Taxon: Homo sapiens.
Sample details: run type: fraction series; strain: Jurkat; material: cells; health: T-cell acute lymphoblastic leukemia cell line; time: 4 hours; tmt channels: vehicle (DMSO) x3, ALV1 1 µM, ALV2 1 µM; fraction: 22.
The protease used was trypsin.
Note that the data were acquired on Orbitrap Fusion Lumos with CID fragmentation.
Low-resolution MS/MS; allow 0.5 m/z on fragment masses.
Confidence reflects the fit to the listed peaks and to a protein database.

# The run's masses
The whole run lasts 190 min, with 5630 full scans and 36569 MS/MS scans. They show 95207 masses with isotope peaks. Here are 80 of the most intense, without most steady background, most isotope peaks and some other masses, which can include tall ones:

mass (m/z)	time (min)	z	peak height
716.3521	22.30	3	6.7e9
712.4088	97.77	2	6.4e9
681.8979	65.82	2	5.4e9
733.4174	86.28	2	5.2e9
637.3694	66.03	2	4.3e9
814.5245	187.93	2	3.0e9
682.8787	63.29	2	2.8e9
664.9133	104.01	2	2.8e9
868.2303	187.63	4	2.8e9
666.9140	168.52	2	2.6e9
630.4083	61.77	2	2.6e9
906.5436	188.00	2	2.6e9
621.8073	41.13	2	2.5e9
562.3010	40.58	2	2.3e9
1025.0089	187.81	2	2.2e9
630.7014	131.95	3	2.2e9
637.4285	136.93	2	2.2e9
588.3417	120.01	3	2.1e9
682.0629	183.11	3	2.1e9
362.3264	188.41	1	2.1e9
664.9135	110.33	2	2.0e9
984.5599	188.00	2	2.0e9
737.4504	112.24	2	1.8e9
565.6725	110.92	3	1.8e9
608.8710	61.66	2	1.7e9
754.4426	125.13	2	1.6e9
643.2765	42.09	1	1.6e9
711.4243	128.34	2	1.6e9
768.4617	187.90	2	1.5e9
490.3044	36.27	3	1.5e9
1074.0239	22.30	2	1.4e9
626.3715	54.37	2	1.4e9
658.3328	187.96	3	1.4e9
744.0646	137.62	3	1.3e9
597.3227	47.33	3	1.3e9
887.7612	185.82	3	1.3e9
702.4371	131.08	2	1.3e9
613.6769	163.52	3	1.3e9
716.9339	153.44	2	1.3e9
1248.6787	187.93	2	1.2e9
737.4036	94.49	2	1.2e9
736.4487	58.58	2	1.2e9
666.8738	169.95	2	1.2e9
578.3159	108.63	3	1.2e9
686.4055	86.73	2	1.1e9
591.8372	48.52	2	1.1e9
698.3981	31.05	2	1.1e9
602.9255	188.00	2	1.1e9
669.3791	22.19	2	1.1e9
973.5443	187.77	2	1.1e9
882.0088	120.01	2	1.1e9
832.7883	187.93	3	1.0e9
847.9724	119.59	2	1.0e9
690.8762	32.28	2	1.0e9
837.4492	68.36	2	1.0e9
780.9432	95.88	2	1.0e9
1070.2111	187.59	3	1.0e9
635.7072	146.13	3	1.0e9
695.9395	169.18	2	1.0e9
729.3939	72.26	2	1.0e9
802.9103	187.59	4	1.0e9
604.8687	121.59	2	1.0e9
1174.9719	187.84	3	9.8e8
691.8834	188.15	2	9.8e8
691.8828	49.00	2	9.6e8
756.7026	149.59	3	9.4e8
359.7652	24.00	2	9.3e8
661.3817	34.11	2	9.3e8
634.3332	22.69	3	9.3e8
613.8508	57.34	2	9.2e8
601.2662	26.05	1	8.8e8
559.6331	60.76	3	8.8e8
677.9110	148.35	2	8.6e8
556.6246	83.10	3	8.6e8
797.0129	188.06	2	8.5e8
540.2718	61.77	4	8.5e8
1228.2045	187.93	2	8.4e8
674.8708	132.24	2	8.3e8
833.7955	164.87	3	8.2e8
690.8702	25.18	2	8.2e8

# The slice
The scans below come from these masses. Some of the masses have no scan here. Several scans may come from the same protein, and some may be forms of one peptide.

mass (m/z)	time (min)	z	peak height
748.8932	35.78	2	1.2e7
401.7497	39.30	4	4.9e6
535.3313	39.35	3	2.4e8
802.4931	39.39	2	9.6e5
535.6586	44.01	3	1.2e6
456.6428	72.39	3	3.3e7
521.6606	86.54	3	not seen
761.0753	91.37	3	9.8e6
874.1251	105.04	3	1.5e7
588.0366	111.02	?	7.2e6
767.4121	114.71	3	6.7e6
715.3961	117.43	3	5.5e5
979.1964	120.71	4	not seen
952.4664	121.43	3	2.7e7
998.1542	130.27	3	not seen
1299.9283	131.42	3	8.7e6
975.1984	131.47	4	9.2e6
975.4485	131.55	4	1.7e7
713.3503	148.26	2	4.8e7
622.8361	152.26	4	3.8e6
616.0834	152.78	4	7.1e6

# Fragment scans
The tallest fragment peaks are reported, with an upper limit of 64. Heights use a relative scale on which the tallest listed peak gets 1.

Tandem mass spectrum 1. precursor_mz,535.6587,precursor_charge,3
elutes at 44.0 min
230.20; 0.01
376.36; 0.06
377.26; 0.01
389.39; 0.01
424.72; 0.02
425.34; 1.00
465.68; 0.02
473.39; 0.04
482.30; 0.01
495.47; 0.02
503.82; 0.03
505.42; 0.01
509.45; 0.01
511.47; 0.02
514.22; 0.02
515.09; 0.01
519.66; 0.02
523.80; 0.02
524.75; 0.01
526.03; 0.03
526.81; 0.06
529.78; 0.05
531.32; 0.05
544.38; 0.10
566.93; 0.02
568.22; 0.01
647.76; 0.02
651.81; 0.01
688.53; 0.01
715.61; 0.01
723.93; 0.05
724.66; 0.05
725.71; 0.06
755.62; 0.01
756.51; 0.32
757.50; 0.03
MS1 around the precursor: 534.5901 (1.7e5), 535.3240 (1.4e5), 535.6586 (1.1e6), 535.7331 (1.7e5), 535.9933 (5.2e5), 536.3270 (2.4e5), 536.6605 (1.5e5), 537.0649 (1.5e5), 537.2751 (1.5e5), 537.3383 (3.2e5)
First choice: [TMT6plex]-FK[TMT6plex]DPN[Deamidated]APK[TMT6plex]
Certainty: almost certain, 98%
Lower-ranked matches: none found
From: High mobility group protein B1 (HMGB1, P09429) (or a close relative)
Fragment assignments:
mz,ion
376.36,y(1)
425.34,b(3)^2
473.39,y(2)
529.78,precursor-H2O^3
531.32,b(5)^2
544.38,y(3)
566.93,b(6)^2
756.51,y(5)
757.50,y(5)+i

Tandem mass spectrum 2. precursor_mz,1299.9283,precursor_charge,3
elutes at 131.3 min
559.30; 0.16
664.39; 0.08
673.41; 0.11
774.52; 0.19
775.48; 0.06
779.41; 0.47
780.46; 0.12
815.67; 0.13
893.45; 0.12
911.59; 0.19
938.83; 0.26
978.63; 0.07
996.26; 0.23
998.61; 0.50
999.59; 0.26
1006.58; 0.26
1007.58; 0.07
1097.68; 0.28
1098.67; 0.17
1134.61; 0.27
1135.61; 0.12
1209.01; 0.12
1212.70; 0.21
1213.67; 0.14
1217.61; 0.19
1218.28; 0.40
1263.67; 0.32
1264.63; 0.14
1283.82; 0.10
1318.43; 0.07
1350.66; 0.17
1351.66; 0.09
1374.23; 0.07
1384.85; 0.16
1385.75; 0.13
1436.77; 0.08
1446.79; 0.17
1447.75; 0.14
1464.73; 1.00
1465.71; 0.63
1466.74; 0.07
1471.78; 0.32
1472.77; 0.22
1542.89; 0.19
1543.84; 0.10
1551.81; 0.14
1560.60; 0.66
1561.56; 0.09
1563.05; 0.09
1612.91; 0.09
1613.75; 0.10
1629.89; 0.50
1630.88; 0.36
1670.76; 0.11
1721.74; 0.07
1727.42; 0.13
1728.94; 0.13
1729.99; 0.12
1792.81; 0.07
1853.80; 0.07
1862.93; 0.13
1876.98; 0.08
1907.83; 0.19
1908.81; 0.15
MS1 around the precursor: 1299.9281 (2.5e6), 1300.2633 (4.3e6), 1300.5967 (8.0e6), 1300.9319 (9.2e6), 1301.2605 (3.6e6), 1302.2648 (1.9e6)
First choice: [TMT6plex]-SMSEDGGLQESNPC[Carbamidomethyl]ADDFVSASTADVSHTNLGTIR
Certainty: almost certain, 99%
Lower-ranked matches: none found
From: Late secretory pathway protein AVL9 homolog (AVL9, Q8NBF6)
Fragment assignments:
mz,ion
559.30,y(5)
664.39,b(4)
673.41,y(6)
774.52,y(7)
775.48,y(7)+i
779.41,b(5)
780.46,b(5)+i
815.67,y(16)^2
893.45,b(7)
911.59,y(8)
938.83,y(18)^2
978.63,a(8)
996.26,y(19)^2
998.61,y(9)
999.59,y(9)+i
1006.58,b(8)
1007.58,b(8)+i
1097.68,y(10)
1098.67,y(10)+i
1134.61,b(9)
1135.61,b(9)+i
1212.70,y(11)
1213.67,y(11)+i
1217.61,y(23)^2
1263.67,b(10)
1264.63,b(10)+i
1283.82,y(12)
1318.43,y(25)^2
1350.66,b(11)
1351.66,b(11)+i
1384.85,y(13)
1385.75,y(13)+i
1446.79,y(27)^2 or b(12)-H2O
1464.73,b(12)
1465.71,b(12)+i
1471.78,y(14)
1472.77,y(14)+i
1542.89,y(15)
1543.84,y(15)+i
1560.60,y(30)^2
1563.05,b(28)^2
1612.91,y(16)-NH3
1613.75,y(16)-NH3+i
1629.89,y(16)
1630.88,y(16)+i
1721.74,b(14)
1728.94,y(17)
1729.99,y(17)+i
1792.81,b(15)
1907.83,b(16)
1908.81,b(16)+i

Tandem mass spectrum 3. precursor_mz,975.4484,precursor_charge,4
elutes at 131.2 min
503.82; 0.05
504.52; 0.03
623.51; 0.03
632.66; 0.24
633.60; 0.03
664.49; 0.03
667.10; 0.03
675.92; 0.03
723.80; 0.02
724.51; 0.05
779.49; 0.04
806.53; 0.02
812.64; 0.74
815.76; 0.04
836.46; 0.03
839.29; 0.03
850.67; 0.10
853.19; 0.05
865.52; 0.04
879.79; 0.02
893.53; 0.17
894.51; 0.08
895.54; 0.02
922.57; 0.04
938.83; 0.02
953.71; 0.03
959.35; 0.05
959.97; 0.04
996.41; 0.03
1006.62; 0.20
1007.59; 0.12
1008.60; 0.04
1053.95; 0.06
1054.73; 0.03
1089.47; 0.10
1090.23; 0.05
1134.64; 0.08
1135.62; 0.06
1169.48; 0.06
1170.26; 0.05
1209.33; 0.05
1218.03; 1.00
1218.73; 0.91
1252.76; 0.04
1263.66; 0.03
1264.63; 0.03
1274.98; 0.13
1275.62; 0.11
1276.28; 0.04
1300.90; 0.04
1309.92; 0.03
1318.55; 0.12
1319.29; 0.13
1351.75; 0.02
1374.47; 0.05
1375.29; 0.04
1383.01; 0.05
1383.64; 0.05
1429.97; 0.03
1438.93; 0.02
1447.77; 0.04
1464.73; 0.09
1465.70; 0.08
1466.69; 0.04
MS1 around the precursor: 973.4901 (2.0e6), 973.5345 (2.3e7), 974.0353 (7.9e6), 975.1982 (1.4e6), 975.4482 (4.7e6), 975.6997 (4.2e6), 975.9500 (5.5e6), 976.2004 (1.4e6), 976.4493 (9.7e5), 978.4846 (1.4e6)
Compared with scan 2, this peptide measures about 1.00 Da heavier. The peaks in common include scan 2's b(5), b(7), b(8), b(9), b(10), b(12), y(23)^2 and y(25)^2.
First choice: [TMT6plex]-SMSEDGGLQESNPC[Carbamidomethyl]ADDFVSASTADVSHTN[Deamidated]LGTIR
Certainty: highly likely, 90%
Lower-ranked matches: none found
From: Late secretory pathway protein AVL9 homolog (AVL9, Q8NBF6)
Fragment assignments:
mz,ion
632.66,b(10)^2
664.49,b(4)
779.49,b(5)
812.64,y(23)^3
836.46,b(6)
850.67,y(24)^3
893.53,b(7)
894.51,b(7)+i
1006.62,b(8)
1007.59,b(8)+i
1089.47,y(21)^2
1134.64,b(9)
1135.62,b(9)+i
1218.03,y(23)^2
1263.66,b(10)
1264.63,b(10)+i
1274.98,y(24)^2
1318.55,y(25)^2
1464.73,b(12)
1465.70,b(12)+i

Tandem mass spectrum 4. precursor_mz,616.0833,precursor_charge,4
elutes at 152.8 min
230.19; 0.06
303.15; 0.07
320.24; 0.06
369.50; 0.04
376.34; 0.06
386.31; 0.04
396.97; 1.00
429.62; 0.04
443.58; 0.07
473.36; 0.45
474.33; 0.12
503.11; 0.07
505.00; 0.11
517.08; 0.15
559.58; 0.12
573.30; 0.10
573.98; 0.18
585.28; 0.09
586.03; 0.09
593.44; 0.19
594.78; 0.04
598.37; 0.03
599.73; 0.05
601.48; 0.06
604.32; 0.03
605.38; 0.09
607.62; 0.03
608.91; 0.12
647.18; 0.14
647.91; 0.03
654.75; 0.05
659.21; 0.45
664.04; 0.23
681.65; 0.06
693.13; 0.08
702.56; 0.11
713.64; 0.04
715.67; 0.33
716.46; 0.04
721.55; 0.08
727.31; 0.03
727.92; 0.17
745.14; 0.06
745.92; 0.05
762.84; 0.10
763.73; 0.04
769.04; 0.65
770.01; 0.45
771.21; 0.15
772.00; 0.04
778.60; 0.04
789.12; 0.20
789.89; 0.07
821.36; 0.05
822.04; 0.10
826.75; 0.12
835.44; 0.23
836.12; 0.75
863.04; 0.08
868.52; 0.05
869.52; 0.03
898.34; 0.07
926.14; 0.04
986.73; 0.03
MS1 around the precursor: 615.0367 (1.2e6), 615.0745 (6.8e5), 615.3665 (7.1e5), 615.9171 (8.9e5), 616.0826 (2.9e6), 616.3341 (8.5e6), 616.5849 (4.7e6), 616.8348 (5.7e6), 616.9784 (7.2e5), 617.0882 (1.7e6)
First choice: unidentified

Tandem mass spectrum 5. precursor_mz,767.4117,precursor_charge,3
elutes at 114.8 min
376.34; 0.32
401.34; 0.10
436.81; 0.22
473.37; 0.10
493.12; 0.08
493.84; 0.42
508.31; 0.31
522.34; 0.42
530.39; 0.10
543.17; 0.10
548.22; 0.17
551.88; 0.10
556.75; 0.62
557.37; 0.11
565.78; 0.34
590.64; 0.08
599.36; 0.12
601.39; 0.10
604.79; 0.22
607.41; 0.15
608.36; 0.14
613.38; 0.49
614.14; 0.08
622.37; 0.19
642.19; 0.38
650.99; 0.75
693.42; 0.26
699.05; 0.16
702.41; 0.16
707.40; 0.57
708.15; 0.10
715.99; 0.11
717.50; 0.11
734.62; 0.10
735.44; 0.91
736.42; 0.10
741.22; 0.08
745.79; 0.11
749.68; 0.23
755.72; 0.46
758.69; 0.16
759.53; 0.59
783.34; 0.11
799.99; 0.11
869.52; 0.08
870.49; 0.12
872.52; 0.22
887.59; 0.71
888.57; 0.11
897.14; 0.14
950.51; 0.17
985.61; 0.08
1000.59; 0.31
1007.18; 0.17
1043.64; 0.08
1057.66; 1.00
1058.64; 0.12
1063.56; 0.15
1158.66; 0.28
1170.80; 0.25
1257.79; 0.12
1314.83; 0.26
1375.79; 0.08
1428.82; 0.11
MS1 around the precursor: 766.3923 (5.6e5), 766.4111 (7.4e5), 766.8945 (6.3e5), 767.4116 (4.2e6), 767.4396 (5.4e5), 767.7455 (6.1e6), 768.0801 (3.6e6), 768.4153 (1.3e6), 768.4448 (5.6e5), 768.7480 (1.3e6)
First choice: [TMT6plex]-YDVQHNGSLGLQGTAELLR
Certainty: almost certain, 99%
Lower-ranked matches: none found
From: Inositol hexakisphosphate and diphosphoinositol-pentakisphosphate kinase 1 (PPIP5K1, Q6PFW1)
Fragment assignments:
mz,ion
401.34,y(3)
436.81,b(5)^2
493.84,b(6)^2
508.31,b(2)
522.34,b(7)^2
530.39,y(4)
565.78,b(8)^2 or y(16)^3
601.39,y(5)
607.41,b(3)
613.38,b(9)-H2O^2
622.37,b(9)^2
650.99,b(10)^2
702.41,y(6)
707.40,b(11)^2
717.50,b(4)-H2O
735.44,b(4)
736.42,b(4)+i
759.53,y(7)
783.34,y(15)^2
799.99,b(13)^2
869.52,y(8)-H2O
870.49,y(8)-NH3
872.52,b(5)
887.59,y(8)
888.57,y(8)+i
897.14,y(17)^2
950.51,b(16)^2
1000.59,y(9)
1007.18,b(17)^2
1043.64,b(7)
1057.66,y(10)
1058.64,y(10)+i
1063.56,b(18)^2
1170.80,y(11)
1257.79,y(12)
1314.83,y(13)
1428.82,y(14)

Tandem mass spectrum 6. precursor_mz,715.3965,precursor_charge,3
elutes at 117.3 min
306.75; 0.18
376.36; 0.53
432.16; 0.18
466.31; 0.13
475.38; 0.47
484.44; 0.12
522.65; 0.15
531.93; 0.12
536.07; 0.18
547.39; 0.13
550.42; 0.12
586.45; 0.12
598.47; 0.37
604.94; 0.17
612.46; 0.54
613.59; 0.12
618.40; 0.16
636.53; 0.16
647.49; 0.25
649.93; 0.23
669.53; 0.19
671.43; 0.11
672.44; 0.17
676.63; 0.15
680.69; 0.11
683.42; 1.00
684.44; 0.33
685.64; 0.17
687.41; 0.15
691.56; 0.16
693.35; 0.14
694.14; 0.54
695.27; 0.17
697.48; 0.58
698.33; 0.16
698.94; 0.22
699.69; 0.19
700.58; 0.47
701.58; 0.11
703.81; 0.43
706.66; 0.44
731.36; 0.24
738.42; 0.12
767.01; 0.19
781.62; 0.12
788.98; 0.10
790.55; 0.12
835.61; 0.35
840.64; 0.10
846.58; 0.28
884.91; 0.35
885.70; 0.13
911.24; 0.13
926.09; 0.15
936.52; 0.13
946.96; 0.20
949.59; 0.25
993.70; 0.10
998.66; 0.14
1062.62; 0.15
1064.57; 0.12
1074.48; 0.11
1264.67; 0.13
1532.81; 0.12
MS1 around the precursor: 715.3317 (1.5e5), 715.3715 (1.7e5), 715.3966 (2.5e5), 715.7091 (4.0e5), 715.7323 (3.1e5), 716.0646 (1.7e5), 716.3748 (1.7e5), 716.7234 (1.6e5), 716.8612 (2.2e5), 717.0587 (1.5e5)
First choice: [TMT6plex]-FAVALDSEQNN[Deamidated]IHVK[TMT6plex]
Certainty: highly likely, 85%
Lower-ranked matches: [TMT6plex]-FAVALDSEQ[Deamidated]NNIHVK[TMT6plex] (less likely, 5%)
The fragments leave the site open.
From: Transcription elongation factor SPT5 (SUPT5H, O00267)
Fragment assignments (first sequence):
mz,ion
306.75,y(3)^2
376.36,y(1)
475.38,y(2)
531.93,b(8)^2
547.39,b(3)
612.46,y(3)
613.59,y(3)+i
618.40,b(4)
649.93,y(9)^2
767.01,b(12)^2
790.55,y(12)-H2O^2
835.61,b(13)^2
840.64,y(5)
846.58,b(6)
884.91,b(14)^2 or y(14)^2
936.52,y(6)-H2O
1062.62,b(8)
1532.81,b(12)

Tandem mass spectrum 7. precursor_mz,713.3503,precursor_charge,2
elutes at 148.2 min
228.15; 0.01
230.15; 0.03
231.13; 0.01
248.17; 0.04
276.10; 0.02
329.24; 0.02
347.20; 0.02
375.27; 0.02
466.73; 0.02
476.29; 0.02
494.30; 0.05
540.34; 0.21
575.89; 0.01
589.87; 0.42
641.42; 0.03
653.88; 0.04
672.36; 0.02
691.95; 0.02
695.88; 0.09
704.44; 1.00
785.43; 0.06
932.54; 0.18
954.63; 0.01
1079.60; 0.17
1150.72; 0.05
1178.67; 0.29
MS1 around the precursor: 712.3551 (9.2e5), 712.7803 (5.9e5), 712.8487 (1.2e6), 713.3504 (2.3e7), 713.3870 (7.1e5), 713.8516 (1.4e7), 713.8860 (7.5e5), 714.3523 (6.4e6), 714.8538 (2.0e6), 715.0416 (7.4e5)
First choice: [TMT6plex]-M[Oxidation]SSYAFFVQT
Certainty: highly likely, 90%
Lower-ranked matches: none found
From: High mobility group protein B1 (HMGB1, P09429) (or a close relative)
Fragment assignments:
mz,ion
230.15,y(2)-H2O
248.17,y(2)
329.24,y(3)-H2O
347.20,y(3)
476.29,y(4)-H2O
494.30,y(4)
641.42,y(5)
704.44,precursor-H2O^2
785.43,b(5)
932.54,b(6)
1079.60,b(7)
1150.72,a(8)
1178.67,b(8)

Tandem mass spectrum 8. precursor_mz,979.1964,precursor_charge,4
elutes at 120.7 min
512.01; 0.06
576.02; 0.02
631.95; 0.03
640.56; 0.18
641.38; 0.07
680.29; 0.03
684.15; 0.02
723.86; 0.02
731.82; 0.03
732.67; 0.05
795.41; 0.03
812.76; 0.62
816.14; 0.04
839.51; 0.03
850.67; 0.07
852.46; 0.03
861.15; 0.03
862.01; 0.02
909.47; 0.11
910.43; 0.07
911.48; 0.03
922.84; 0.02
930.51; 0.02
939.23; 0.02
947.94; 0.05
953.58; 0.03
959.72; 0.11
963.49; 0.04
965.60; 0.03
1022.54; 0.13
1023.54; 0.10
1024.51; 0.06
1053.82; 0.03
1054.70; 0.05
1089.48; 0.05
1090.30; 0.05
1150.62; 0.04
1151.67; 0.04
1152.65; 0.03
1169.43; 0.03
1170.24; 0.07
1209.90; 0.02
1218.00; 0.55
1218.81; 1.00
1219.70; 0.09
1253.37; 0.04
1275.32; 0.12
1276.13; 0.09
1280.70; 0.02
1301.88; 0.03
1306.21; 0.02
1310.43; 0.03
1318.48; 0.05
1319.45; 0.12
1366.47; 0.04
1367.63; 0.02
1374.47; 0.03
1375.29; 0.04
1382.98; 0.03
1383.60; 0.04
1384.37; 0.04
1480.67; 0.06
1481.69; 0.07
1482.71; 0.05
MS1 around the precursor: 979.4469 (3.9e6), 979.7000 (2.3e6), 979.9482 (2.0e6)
Against scan 2, the neutral mass is about 15.99 Da heavier. The peaks in common include that scan's y(23)^2. Shifted by that mass: that scan's b(4) to 680.29, b(5) to 795.41, b(7) to 909.47, b(8) to 1022.54, b(9) to 1150.62.
First choice: [TMT6plex]-SM[Oxidation]SEDGGLQESNPC[Carbamidomethyl]ADDFVSASTADVSHTNLGTIR
Certainty: highly likely, 90%
Lower-ranked matches: none found
From: Late secretory pathway protein AVL9 homolog (AVL9, Q8NBF6)
Fragment assignments:
mz,ion
640.56,b(10)^2
680.29,b(4)
795.41,b(5)
852.46,b(6)
909.47,b(7)
910.43,b(7)+i
1022.54,b(8)
1023.54,b(8)+i
1150.62,b(9)
1218.00,y(23)^2
1480.67,b(12)
1481.69,b(12)+i

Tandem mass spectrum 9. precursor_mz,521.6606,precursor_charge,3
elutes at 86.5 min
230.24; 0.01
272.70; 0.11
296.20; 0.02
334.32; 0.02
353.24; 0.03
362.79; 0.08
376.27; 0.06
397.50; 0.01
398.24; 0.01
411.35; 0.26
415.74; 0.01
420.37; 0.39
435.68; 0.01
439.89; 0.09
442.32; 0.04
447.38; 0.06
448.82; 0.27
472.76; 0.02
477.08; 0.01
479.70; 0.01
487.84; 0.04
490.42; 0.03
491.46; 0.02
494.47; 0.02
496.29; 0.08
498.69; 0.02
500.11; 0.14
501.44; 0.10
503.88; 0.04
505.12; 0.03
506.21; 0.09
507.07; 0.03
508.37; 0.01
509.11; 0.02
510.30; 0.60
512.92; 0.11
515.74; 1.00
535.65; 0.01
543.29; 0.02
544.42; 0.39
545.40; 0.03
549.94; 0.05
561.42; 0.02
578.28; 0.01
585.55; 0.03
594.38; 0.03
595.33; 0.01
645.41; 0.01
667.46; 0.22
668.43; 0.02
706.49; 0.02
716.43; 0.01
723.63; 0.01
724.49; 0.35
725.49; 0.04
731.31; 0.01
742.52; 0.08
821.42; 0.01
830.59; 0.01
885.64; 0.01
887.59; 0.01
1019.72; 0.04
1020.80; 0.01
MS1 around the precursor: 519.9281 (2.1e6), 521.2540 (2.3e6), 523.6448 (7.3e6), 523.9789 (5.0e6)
First choice: [TMT6plex]-VLPQGPPTPAK[TMT6plex]
Certainty: almost certain, 99%
Lower-ranked matches: none found
From: Codanin-1 (CDAN1, Q8IWY9)
Fragment assignments:
mz,ion
272.70,y(3)^2
376.27,y(1)
411.35,b(6)^2 or y(6)-H2O^2
420.37,y(6)^2
439.89,y(7)-H2O^2
442.32,b(2)
447.38,y(2)
448.82,y(7)^2
501.44,b(8)-H2O^2
503.88,y(8)-H2O^2
510.30,b(8)^2
512.92,y(8)^2
515.74,precursor-H2O^3
544.42,y(3)
545.40,y(3)+i
549.94,b(9)-H2O^2
585.55,b(10)-H2O^2
594.38,b(10)^2
667.46,b(4)
668.43,b(4)+i
706.49,b(5)-H2O
724.49,b(5)
742.52,y(5)
1019.72,b(8)
1020.80,b(8)+i

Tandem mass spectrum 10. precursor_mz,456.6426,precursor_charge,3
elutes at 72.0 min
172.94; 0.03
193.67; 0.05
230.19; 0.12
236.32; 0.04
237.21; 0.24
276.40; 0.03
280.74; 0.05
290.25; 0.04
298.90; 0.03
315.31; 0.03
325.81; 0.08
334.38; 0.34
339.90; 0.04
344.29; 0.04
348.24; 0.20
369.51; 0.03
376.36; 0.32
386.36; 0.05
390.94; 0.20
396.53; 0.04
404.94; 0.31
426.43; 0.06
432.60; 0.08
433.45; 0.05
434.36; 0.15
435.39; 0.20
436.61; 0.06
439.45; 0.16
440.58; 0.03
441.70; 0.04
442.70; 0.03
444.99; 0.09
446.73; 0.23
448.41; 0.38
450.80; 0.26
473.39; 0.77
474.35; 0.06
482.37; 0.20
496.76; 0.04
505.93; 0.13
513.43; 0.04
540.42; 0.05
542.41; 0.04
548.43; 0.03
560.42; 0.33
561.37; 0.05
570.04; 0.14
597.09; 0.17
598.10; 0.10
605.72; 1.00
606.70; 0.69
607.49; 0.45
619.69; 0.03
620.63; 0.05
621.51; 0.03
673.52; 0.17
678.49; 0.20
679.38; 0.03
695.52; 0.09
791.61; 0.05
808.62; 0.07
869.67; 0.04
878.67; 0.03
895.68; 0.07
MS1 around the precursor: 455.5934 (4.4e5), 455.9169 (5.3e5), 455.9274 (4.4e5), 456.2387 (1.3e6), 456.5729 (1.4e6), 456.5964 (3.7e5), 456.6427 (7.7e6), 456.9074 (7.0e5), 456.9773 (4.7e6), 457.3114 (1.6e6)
First choice: [TMT6plex]-RIPVLSPK[TMT6plex]
Certainty: almost certain, 99%
Lower-ranked matches: none found
From: Zinc finger CCCH domain-containing protein 14 (ZC3H14, Q6PJT7)
Fragment assignments:
mz,ion
237.21,y(2)^2
348.24,b(4)^2
376.36,y(1)
386.36,b(1)
404.94,b(5)^2
435.39,y(6)^2
439.45,b(6)-H2O^2
448.41,b(6)^2
450.80,precursor-H2O^3
473.39,y(2)
474.35,y(2)+i
482.37,b(2)-NH3
542.41,y(3)-H2O
560.42,y(3)
561.37,y(3)+i
673.52,y(4)
695.52,b(4)
808.62,b(5)
869.67,y(6)
895.68,b(6)

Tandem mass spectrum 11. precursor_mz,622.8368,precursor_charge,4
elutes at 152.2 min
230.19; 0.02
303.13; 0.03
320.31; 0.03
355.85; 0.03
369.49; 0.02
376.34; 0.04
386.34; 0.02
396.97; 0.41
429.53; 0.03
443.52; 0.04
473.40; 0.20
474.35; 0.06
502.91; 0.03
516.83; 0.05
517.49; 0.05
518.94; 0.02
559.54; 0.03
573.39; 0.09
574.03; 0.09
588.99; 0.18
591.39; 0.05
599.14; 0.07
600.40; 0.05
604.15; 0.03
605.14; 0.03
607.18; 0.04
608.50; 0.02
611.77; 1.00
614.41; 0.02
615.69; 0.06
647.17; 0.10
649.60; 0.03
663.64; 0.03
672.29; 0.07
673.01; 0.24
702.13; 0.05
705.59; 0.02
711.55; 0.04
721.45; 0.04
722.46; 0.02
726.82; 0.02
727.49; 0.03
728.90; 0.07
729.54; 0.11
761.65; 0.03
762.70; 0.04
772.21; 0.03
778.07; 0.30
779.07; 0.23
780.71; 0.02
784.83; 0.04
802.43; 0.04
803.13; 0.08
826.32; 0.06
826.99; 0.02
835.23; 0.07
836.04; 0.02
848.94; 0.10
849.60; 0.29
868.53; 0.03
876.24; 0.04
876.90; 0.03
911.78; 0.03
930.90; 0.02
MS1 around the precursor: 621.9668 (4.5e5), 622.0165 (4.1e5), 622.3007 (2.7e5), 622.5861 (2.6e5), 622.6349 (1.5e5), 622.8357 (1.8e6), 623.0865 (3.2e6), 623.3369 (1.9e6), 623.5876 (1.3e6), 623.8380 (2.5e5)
First choice: [TMT6plex]-RPPSAFFLFC[Carbamidomethyl]S[Formyl]EYRPK[TMT6plex]
Certainty: highly likely, 85%
Lower-ranked matches: none found
From: High mobility group protein B1 (HMGB1, P09429)
Fragment assignments:
mz,ion
376.34,y(1)
386.34,b(1)
396.97,y(4)^2
473.40,y(2)
474.35,y(2)+i
573.39,b(8)^2
647.17,b(9)^2
728.90,y(9)^2
802.43,y(10)^2
848.94,b(12)^2

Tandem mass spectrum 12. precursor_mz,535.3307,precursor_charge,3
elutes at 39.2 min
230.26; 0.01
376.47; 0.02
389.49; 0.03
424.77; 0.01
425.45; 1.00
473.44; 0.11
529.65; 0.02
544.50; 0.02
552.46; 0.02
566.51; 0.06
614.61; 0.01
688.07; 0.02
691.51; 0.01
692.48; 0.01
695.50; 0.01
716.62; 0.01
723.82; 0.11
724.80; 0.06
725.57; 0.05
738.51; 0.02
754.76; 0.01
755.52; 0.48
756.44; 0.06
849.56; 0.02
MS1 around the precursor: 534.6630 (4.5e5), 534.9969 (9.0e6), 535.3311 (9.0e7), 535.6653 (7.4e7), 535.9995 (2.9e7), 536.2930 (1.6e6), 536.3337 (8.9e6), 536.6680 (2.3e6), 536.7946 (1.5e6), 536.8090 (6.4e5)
Compared with scan 1, this peptide measures about 0.98 Da lighter. Shared peaks include that scan's b(3)^2, b(6)^2, y(1), y(2) and y(3).
First choice: [TMT6plex]-FK[TMT6plex]DPNAPK[TMT6plex]
Certainty: almost certain, 99%
Lower-ranked matches: none found
From: High mobility group protein B1 (HMGB1, P09429) (or a close relative)
Fragment assignments:
mz,ion
376.47,y(1)
425.45,b(3)^2
473.44,y(2)
544.50,y(3)
566.51,b(6)^2
755.52,y(5)
756.44,y(5)+i

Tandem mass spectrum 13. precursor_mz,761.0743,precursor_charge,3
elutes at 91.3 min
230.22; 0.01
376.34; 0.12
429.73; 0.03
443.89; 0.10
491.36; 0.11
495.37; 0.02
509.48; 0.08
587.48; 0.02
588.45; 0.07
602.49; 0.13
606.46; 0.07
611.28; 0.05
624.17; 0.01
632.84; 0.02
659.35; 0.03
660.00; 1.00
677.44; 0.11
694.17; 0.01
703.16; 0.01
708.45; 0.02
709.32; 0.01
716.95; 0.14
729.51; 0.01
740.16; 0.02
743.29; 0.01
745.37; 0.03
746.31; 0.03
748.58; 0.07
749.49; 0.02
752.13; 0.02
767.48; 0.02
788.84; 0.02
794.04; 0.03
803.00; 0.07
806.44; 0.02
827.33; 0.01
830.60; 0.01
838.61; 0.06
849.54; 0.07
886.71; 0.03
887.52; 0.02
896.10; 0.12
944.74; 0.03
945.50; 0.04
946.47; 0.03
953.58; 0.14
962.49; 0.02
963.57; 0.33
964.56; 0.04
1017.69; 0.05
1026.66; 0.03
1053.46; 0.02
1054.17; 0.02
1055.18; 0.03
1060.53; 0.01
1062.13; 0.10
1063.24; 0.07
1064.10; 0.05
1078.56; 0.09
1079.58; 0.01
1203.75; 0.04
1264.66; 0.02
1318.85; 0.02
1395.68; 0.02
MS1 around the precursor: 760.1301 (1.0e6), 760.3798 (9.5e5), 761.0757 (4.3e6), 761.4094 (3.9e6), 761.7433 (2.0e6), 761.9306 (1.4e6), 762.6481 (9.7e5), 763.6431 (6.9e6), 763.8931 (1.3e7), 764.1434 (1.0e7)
First choice: [TMT6plex]-K[TMT6plex]LGEMWN[Deamidated]NTAADDK[TMT6plex]
Certainty: highly likely, 90%
Lower-ranked matches: [TMT6plex]-K[TMT6plex]LGEMWNN[Deamidated]TAADDK[TMT6plex] (less likely, 5%)
The fragments leave the site open.
From: High mobility group protein B1 (HMGB1, P09429) (or a close relative)
Fragment assignments (first sequence):
mz,ion
376.34,y(1)
443.89,b(4)^2
491.36,y(2)
509.48,b(5)^2
587.48,b(1)
588.45,y(3)-H2O
602.49,b(6)^2
606.46,y(3)
632.84,y(9)^2
659.35,y(4)-H2O
660.00,b(7)^2
677.44,y(4)
716.95,b(8)^2
748.58,y(5)
749.49,y(5)+i
794.04,b(10)-H2O^2
803.00,b(10)^2
838.61,b(11)^2
849.54,y(6)
886.71,b(4)
887.52,b(4)+i
896.10,b(12)^2
953.58,b(13)^2
963.57,y(7)
964.56,y(7)+i
1017.69,b(5)
1078.56,y(8)
1079.58,y(8)+i
1203.75,b(6)
1264.66,y(9)
1318.85,b(7)
1395.68,y(10)

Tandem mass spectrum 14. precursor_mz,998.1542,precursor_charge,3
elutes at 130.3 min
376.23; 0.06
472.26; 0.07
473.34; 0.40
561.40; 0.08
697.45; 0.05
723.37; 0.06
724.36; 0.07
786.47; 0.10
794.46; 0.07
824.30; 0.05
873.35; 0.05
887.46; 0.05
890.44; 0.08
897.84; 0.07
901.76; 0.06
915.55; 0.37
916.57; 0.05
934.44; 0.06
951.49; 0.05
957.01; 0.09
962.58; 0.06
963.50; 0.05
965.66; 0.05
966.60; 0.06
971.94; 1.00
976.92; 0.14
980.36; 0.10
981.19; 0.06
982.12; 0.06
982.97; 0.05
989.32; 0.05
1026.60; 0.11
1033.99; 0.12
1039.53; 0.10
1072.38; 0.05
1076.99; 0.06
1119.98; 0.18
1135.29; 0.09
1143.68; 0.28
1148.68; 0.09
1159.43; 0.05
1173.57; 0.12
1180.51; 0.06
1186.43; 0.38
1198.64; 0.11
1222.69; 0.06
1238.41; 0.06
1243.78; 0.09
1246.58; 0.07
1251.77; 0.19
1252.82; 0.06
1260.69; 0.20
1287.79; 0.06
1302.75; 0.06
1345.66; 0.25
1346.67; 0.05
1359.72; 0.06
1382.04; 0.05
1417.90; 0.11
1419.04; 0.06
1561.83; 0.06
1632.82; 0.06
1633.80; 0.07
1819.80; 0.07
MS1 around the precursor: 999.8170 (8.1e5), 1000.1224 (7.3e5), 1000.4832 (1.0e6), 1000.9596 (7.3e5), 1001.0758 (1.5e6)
First choice: [TMT6plex]-LEQGEEPWFSEEEFSNQSHPK[TMT6plex]
Certainty: almost certain, 99%
Lower-ranked matches: none found
From: Zinc finger protein 510 (ZNF510, Q9Y2H8)
Fragment assignments:
mz,ion
376.23,y(1)
472.26,b(2)
473.34,y(2)
697.45,y(4)
786.47,b(5)
824.30,y(12)^2
887.46,a(6)
897.84,y(13)^2
915.55,b(6)
916.57,b(6)+i
982.12,y(14)-H2O^2
1026.60,y(7)
1039.53,y(15)^2
1148.68,b(17)^2
1173.57,y(8)
1198.64,b(8)
1251.77,b(19)-H2O^2
1260.69,b(19)^2
1302.75,y(9)
1345.66,b(9)
1346.67,b(9)+i
1561.83,b(11)
1819.80,b(13)

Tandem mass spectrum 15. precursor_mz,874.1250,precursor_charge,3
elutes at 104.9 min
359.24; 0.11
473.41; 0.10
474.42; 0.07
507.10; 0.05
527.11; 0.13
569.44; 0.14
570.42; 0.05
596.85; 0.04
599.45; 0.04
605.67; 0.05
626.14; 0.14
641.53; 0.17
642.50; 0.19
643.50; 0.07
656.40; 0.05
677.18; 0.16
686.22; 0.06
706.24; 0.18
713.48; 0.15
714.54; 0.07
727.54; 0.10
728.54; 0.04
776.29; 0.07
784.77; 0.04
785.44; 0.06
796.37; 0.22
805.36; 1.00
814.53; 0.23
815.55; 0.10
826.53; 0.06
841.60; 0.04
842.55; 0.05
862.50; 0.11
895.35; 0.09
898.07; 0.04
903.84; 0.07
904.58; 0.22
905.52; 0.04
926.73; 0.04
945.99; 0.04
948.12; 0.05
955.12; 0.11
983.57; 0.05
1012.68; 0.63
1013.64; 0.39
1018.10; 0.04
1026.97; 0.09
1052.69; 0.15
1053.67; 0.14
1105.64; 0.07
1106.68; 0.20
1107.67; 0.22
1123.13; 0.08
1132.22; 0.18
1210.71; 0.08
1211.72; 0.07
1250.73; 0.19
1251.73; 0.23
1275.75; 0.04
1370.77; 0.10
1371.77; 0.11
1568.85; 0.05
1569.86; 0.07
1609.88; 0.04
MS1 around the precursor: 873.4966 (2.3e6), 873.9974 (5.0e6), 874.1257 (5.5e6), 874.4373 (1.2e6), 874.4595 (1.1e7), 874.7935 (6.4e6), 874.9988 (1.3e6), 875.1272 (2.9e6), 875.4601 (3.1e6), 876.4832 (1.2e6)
First choice: [TMT6plex]-QLQQSPTPTC[Carbamidomethyl]PTPELGSPLPSR
Certainty: almost certain, 99%
Lower-ranked matches: none found
From: Codanin-1 (CDAN1, Q8IWY9)
Fragment assignments:
mz,ion
359.24,y(3)
527.11,y(10)^2
569.44,y(5)
570.42,y(5)+i
599.45,b(3)
626.14,y(12)^2
656.40,y(6)
706.24,y(13)^2
713.48,y(7)
714.54,y(7)+i
727.54,b(4)
728.54,b(4)+i
805.36,y(15)^2
814.53,b(5)
815.55,b(5)+i
826.53,y(8)
898.07,b(14)^2
1012.68,b(7)
1013.64,b(7)+i
1026.97,b(17)^2
1052.69,y(10)
1210.71,b(9)
1211.72,b(9)+i
1250.73,y(12)
1370.77,b(10)
1568.85,b(12)

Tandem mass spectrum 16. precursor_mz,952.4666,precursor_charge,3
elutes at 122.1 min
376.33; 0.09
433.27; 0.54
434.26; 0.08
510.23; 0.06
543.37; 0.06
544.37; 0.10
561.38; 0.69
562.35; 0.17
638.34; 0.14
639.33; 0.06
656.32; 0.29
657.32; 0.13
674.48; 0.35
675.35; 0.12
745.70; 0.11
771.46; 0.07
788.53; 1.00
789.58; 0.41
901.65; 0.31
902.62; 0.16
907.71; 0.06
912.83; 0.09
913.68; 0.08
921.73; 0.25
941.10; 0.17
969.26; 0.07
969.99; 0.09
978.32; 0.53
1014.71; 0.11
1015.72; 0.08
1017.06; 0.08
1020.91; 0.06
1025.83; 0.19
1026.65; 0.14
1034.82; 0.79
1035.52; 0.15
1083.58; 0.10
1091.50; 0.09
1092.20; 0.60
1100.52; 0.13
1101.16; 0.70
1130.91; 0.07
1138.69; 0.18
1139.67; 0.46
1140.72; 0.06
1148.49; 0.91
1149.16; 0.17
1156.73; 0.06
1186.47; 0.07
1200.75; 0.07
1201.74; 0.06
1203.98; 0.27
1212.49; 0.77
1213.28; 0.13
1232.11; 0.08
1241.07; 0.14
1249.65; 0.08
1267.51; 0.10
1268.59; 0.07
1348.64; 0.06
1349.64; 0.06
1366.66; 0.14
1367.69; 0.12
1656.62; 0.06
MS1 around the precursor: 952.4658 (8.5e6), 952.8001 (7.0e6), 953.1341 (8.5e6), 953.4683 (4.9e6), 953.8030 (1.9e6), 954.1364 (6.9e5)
First choice: EHNFQPGDNVEVC[Carbamidomethyl]EGELINLQGK[TMT6plex]
Certainty: almost certain, 99%
Lower-ranked matches: none found
From: Transcription elongation factor SPT5 (SUPT5H, O00267)
Fragment assignments:
mz,ion
376.33,y(1)
433.27,y(2)
434.26,y(2)+i
510.23,b(4)-H2O
543.37,y(3)-H2O
544.37,y(3)-NH3
561.38,y(3)
562.35,y(3)+i
638.34,b(5)-H2O
656.32,b(5)
657.32,b(5)+i
674.48,y(4)
675.35,y(4)+i
745.70,y(11)^2
771.46,y(5)-NH3
788.53,y(5)
789.58,y(5)+i
901.65,y(6)
902.62,y(6)+i
921.73,b(16)^2
978.32,b(17)^2
1014.71,y(7)
1015.72,y(7)+i
1034.82,b(18)^2
1091.50,b(19)^2
1100.52,y(18)^2
1148.49,b(20)^2
1200.75,y(9)
1201.74,y(9)+i
1212.49,b(21)^2
1249.65,b(11)-H2O
1267.51,b(11)
1268.59,b(11)+i
1348.64,b(12)-H2O
1366.66,b(12)
1367.69,b(12)+i

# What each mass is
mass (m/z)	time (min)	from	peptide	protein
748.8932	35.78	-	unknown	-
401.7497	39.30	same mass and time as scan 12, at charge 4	[TMT6plex]-FK[TMT6plex]DPNAPK[TMT6plex]	HMGB1 (or a close relative)
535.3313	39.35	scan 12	[TMT6plex]-FK[TMT6plex]DPNAPK[TMT6plex]	HMGB1 (or a close relative)
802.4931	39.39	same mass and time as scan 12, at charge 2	[TMT6plex]-FK[TMT6plex]DPNAPK[TMT6plex]	HMGB1 (or a close relative)
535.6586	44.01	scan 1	[TMT6plex]-FK[TMT6plex]DPN[Deamidated]APK[TMT6plex]	HMGB1 (or a close relative)
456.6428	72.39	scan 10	[TMT6plex]-RIPVLSPK[TMT6plex]	ZC3H14
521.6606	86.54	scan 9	[TMT6plex]-VLPQGPPTPAK[TMT6plex]	CDAN1
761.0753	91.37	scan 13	[TMT6plex]-K[TMT6plex]LGEMWN[Deamidated]NTAADDK[TMT6plex] (site uncertain)	HMGB1 (or a close relative)
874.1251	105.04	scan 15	[TMT6plex]-QLQQSPTPTC[Carbamidomethyl]PTPELGSPLPSR	CDAN1
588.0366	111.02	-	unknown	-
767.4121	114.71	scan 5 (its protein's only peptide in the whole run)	[TMT6plex]-YDVQHNGSLGLQGTAELLR	PPIP5K1 (rests on one peptide)
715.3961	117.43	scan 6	[TMT6plex]-FAVALDSEQNN[Deamidated]IHVK[TMT6plex] (site uncertain)	SUPT5H
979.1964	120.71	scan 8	[TMT6plex]-SM[Oxidation]SEDGGLQESNPC[Carbamidomethyl]ADDFVSASTADVSHTNLGTIR	AVL9
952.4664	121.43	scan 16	EHNFQPGDNVEVC[Carbamidomethyl]EGELINLQGK[TMT6plex]	SUPT5H
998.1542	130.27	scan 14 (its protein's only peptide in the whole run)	[TMT6plex]-LEQGEEPWFSEEEFSNQSHPK[TMT6plex]	ZNF510 (rests on one peptide)
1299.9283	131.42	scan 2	[TMT6plex]-SMSEDGGLQESNPC[Carbamidomethyl]ADDFVSASTADVSHTNLGTIR	AVL9
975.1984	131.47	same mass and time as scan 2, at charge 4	[TMT6plex]-SMSEDGGLQESNPC[Carbamidomethyl]ADDFVSASTADVSHTNLGTIR	AVL9
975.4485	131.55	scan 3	[TMT6plex]-SMSEDGGLQESNPC[Carbamidomethyl]ADDFVSASTADVSHTN[Deamidated]LGTIR	AVL9
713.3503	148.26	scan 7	[TMT6plex]-M[Oxidation]SSYAFFVQT	HMGB1 (or a close relative)
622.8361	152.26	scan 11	[TMT6plex]-RPPSAFFLFC[Carbamidomethyl]S[Formyl]EYRPK[TMT6plex]	HMGB1
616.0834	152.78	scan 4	unknown	-

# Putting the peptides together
- Scans 1, 7, 11, 12 and 13: 4 peptides of High mobility group protein B1 (HMGB1, P09429). These scans cover residues 13-22, 89-112 and 128-141 of its 215 residues. 3 of the peptides could also come from a close relative.
- Scans 6 and 16: 2 peptides of Transcription elongation factor SPT5 (SUPT5H, O00267). These scans cover residues 417-439 and 583-597 of its 1087 residues.
- Scans 9 and 15: 2 peptides of Codanin-1 (CDAN1, Q8IWY9). These scans cover residues 64-74 and 261-282 of its 1227 residues.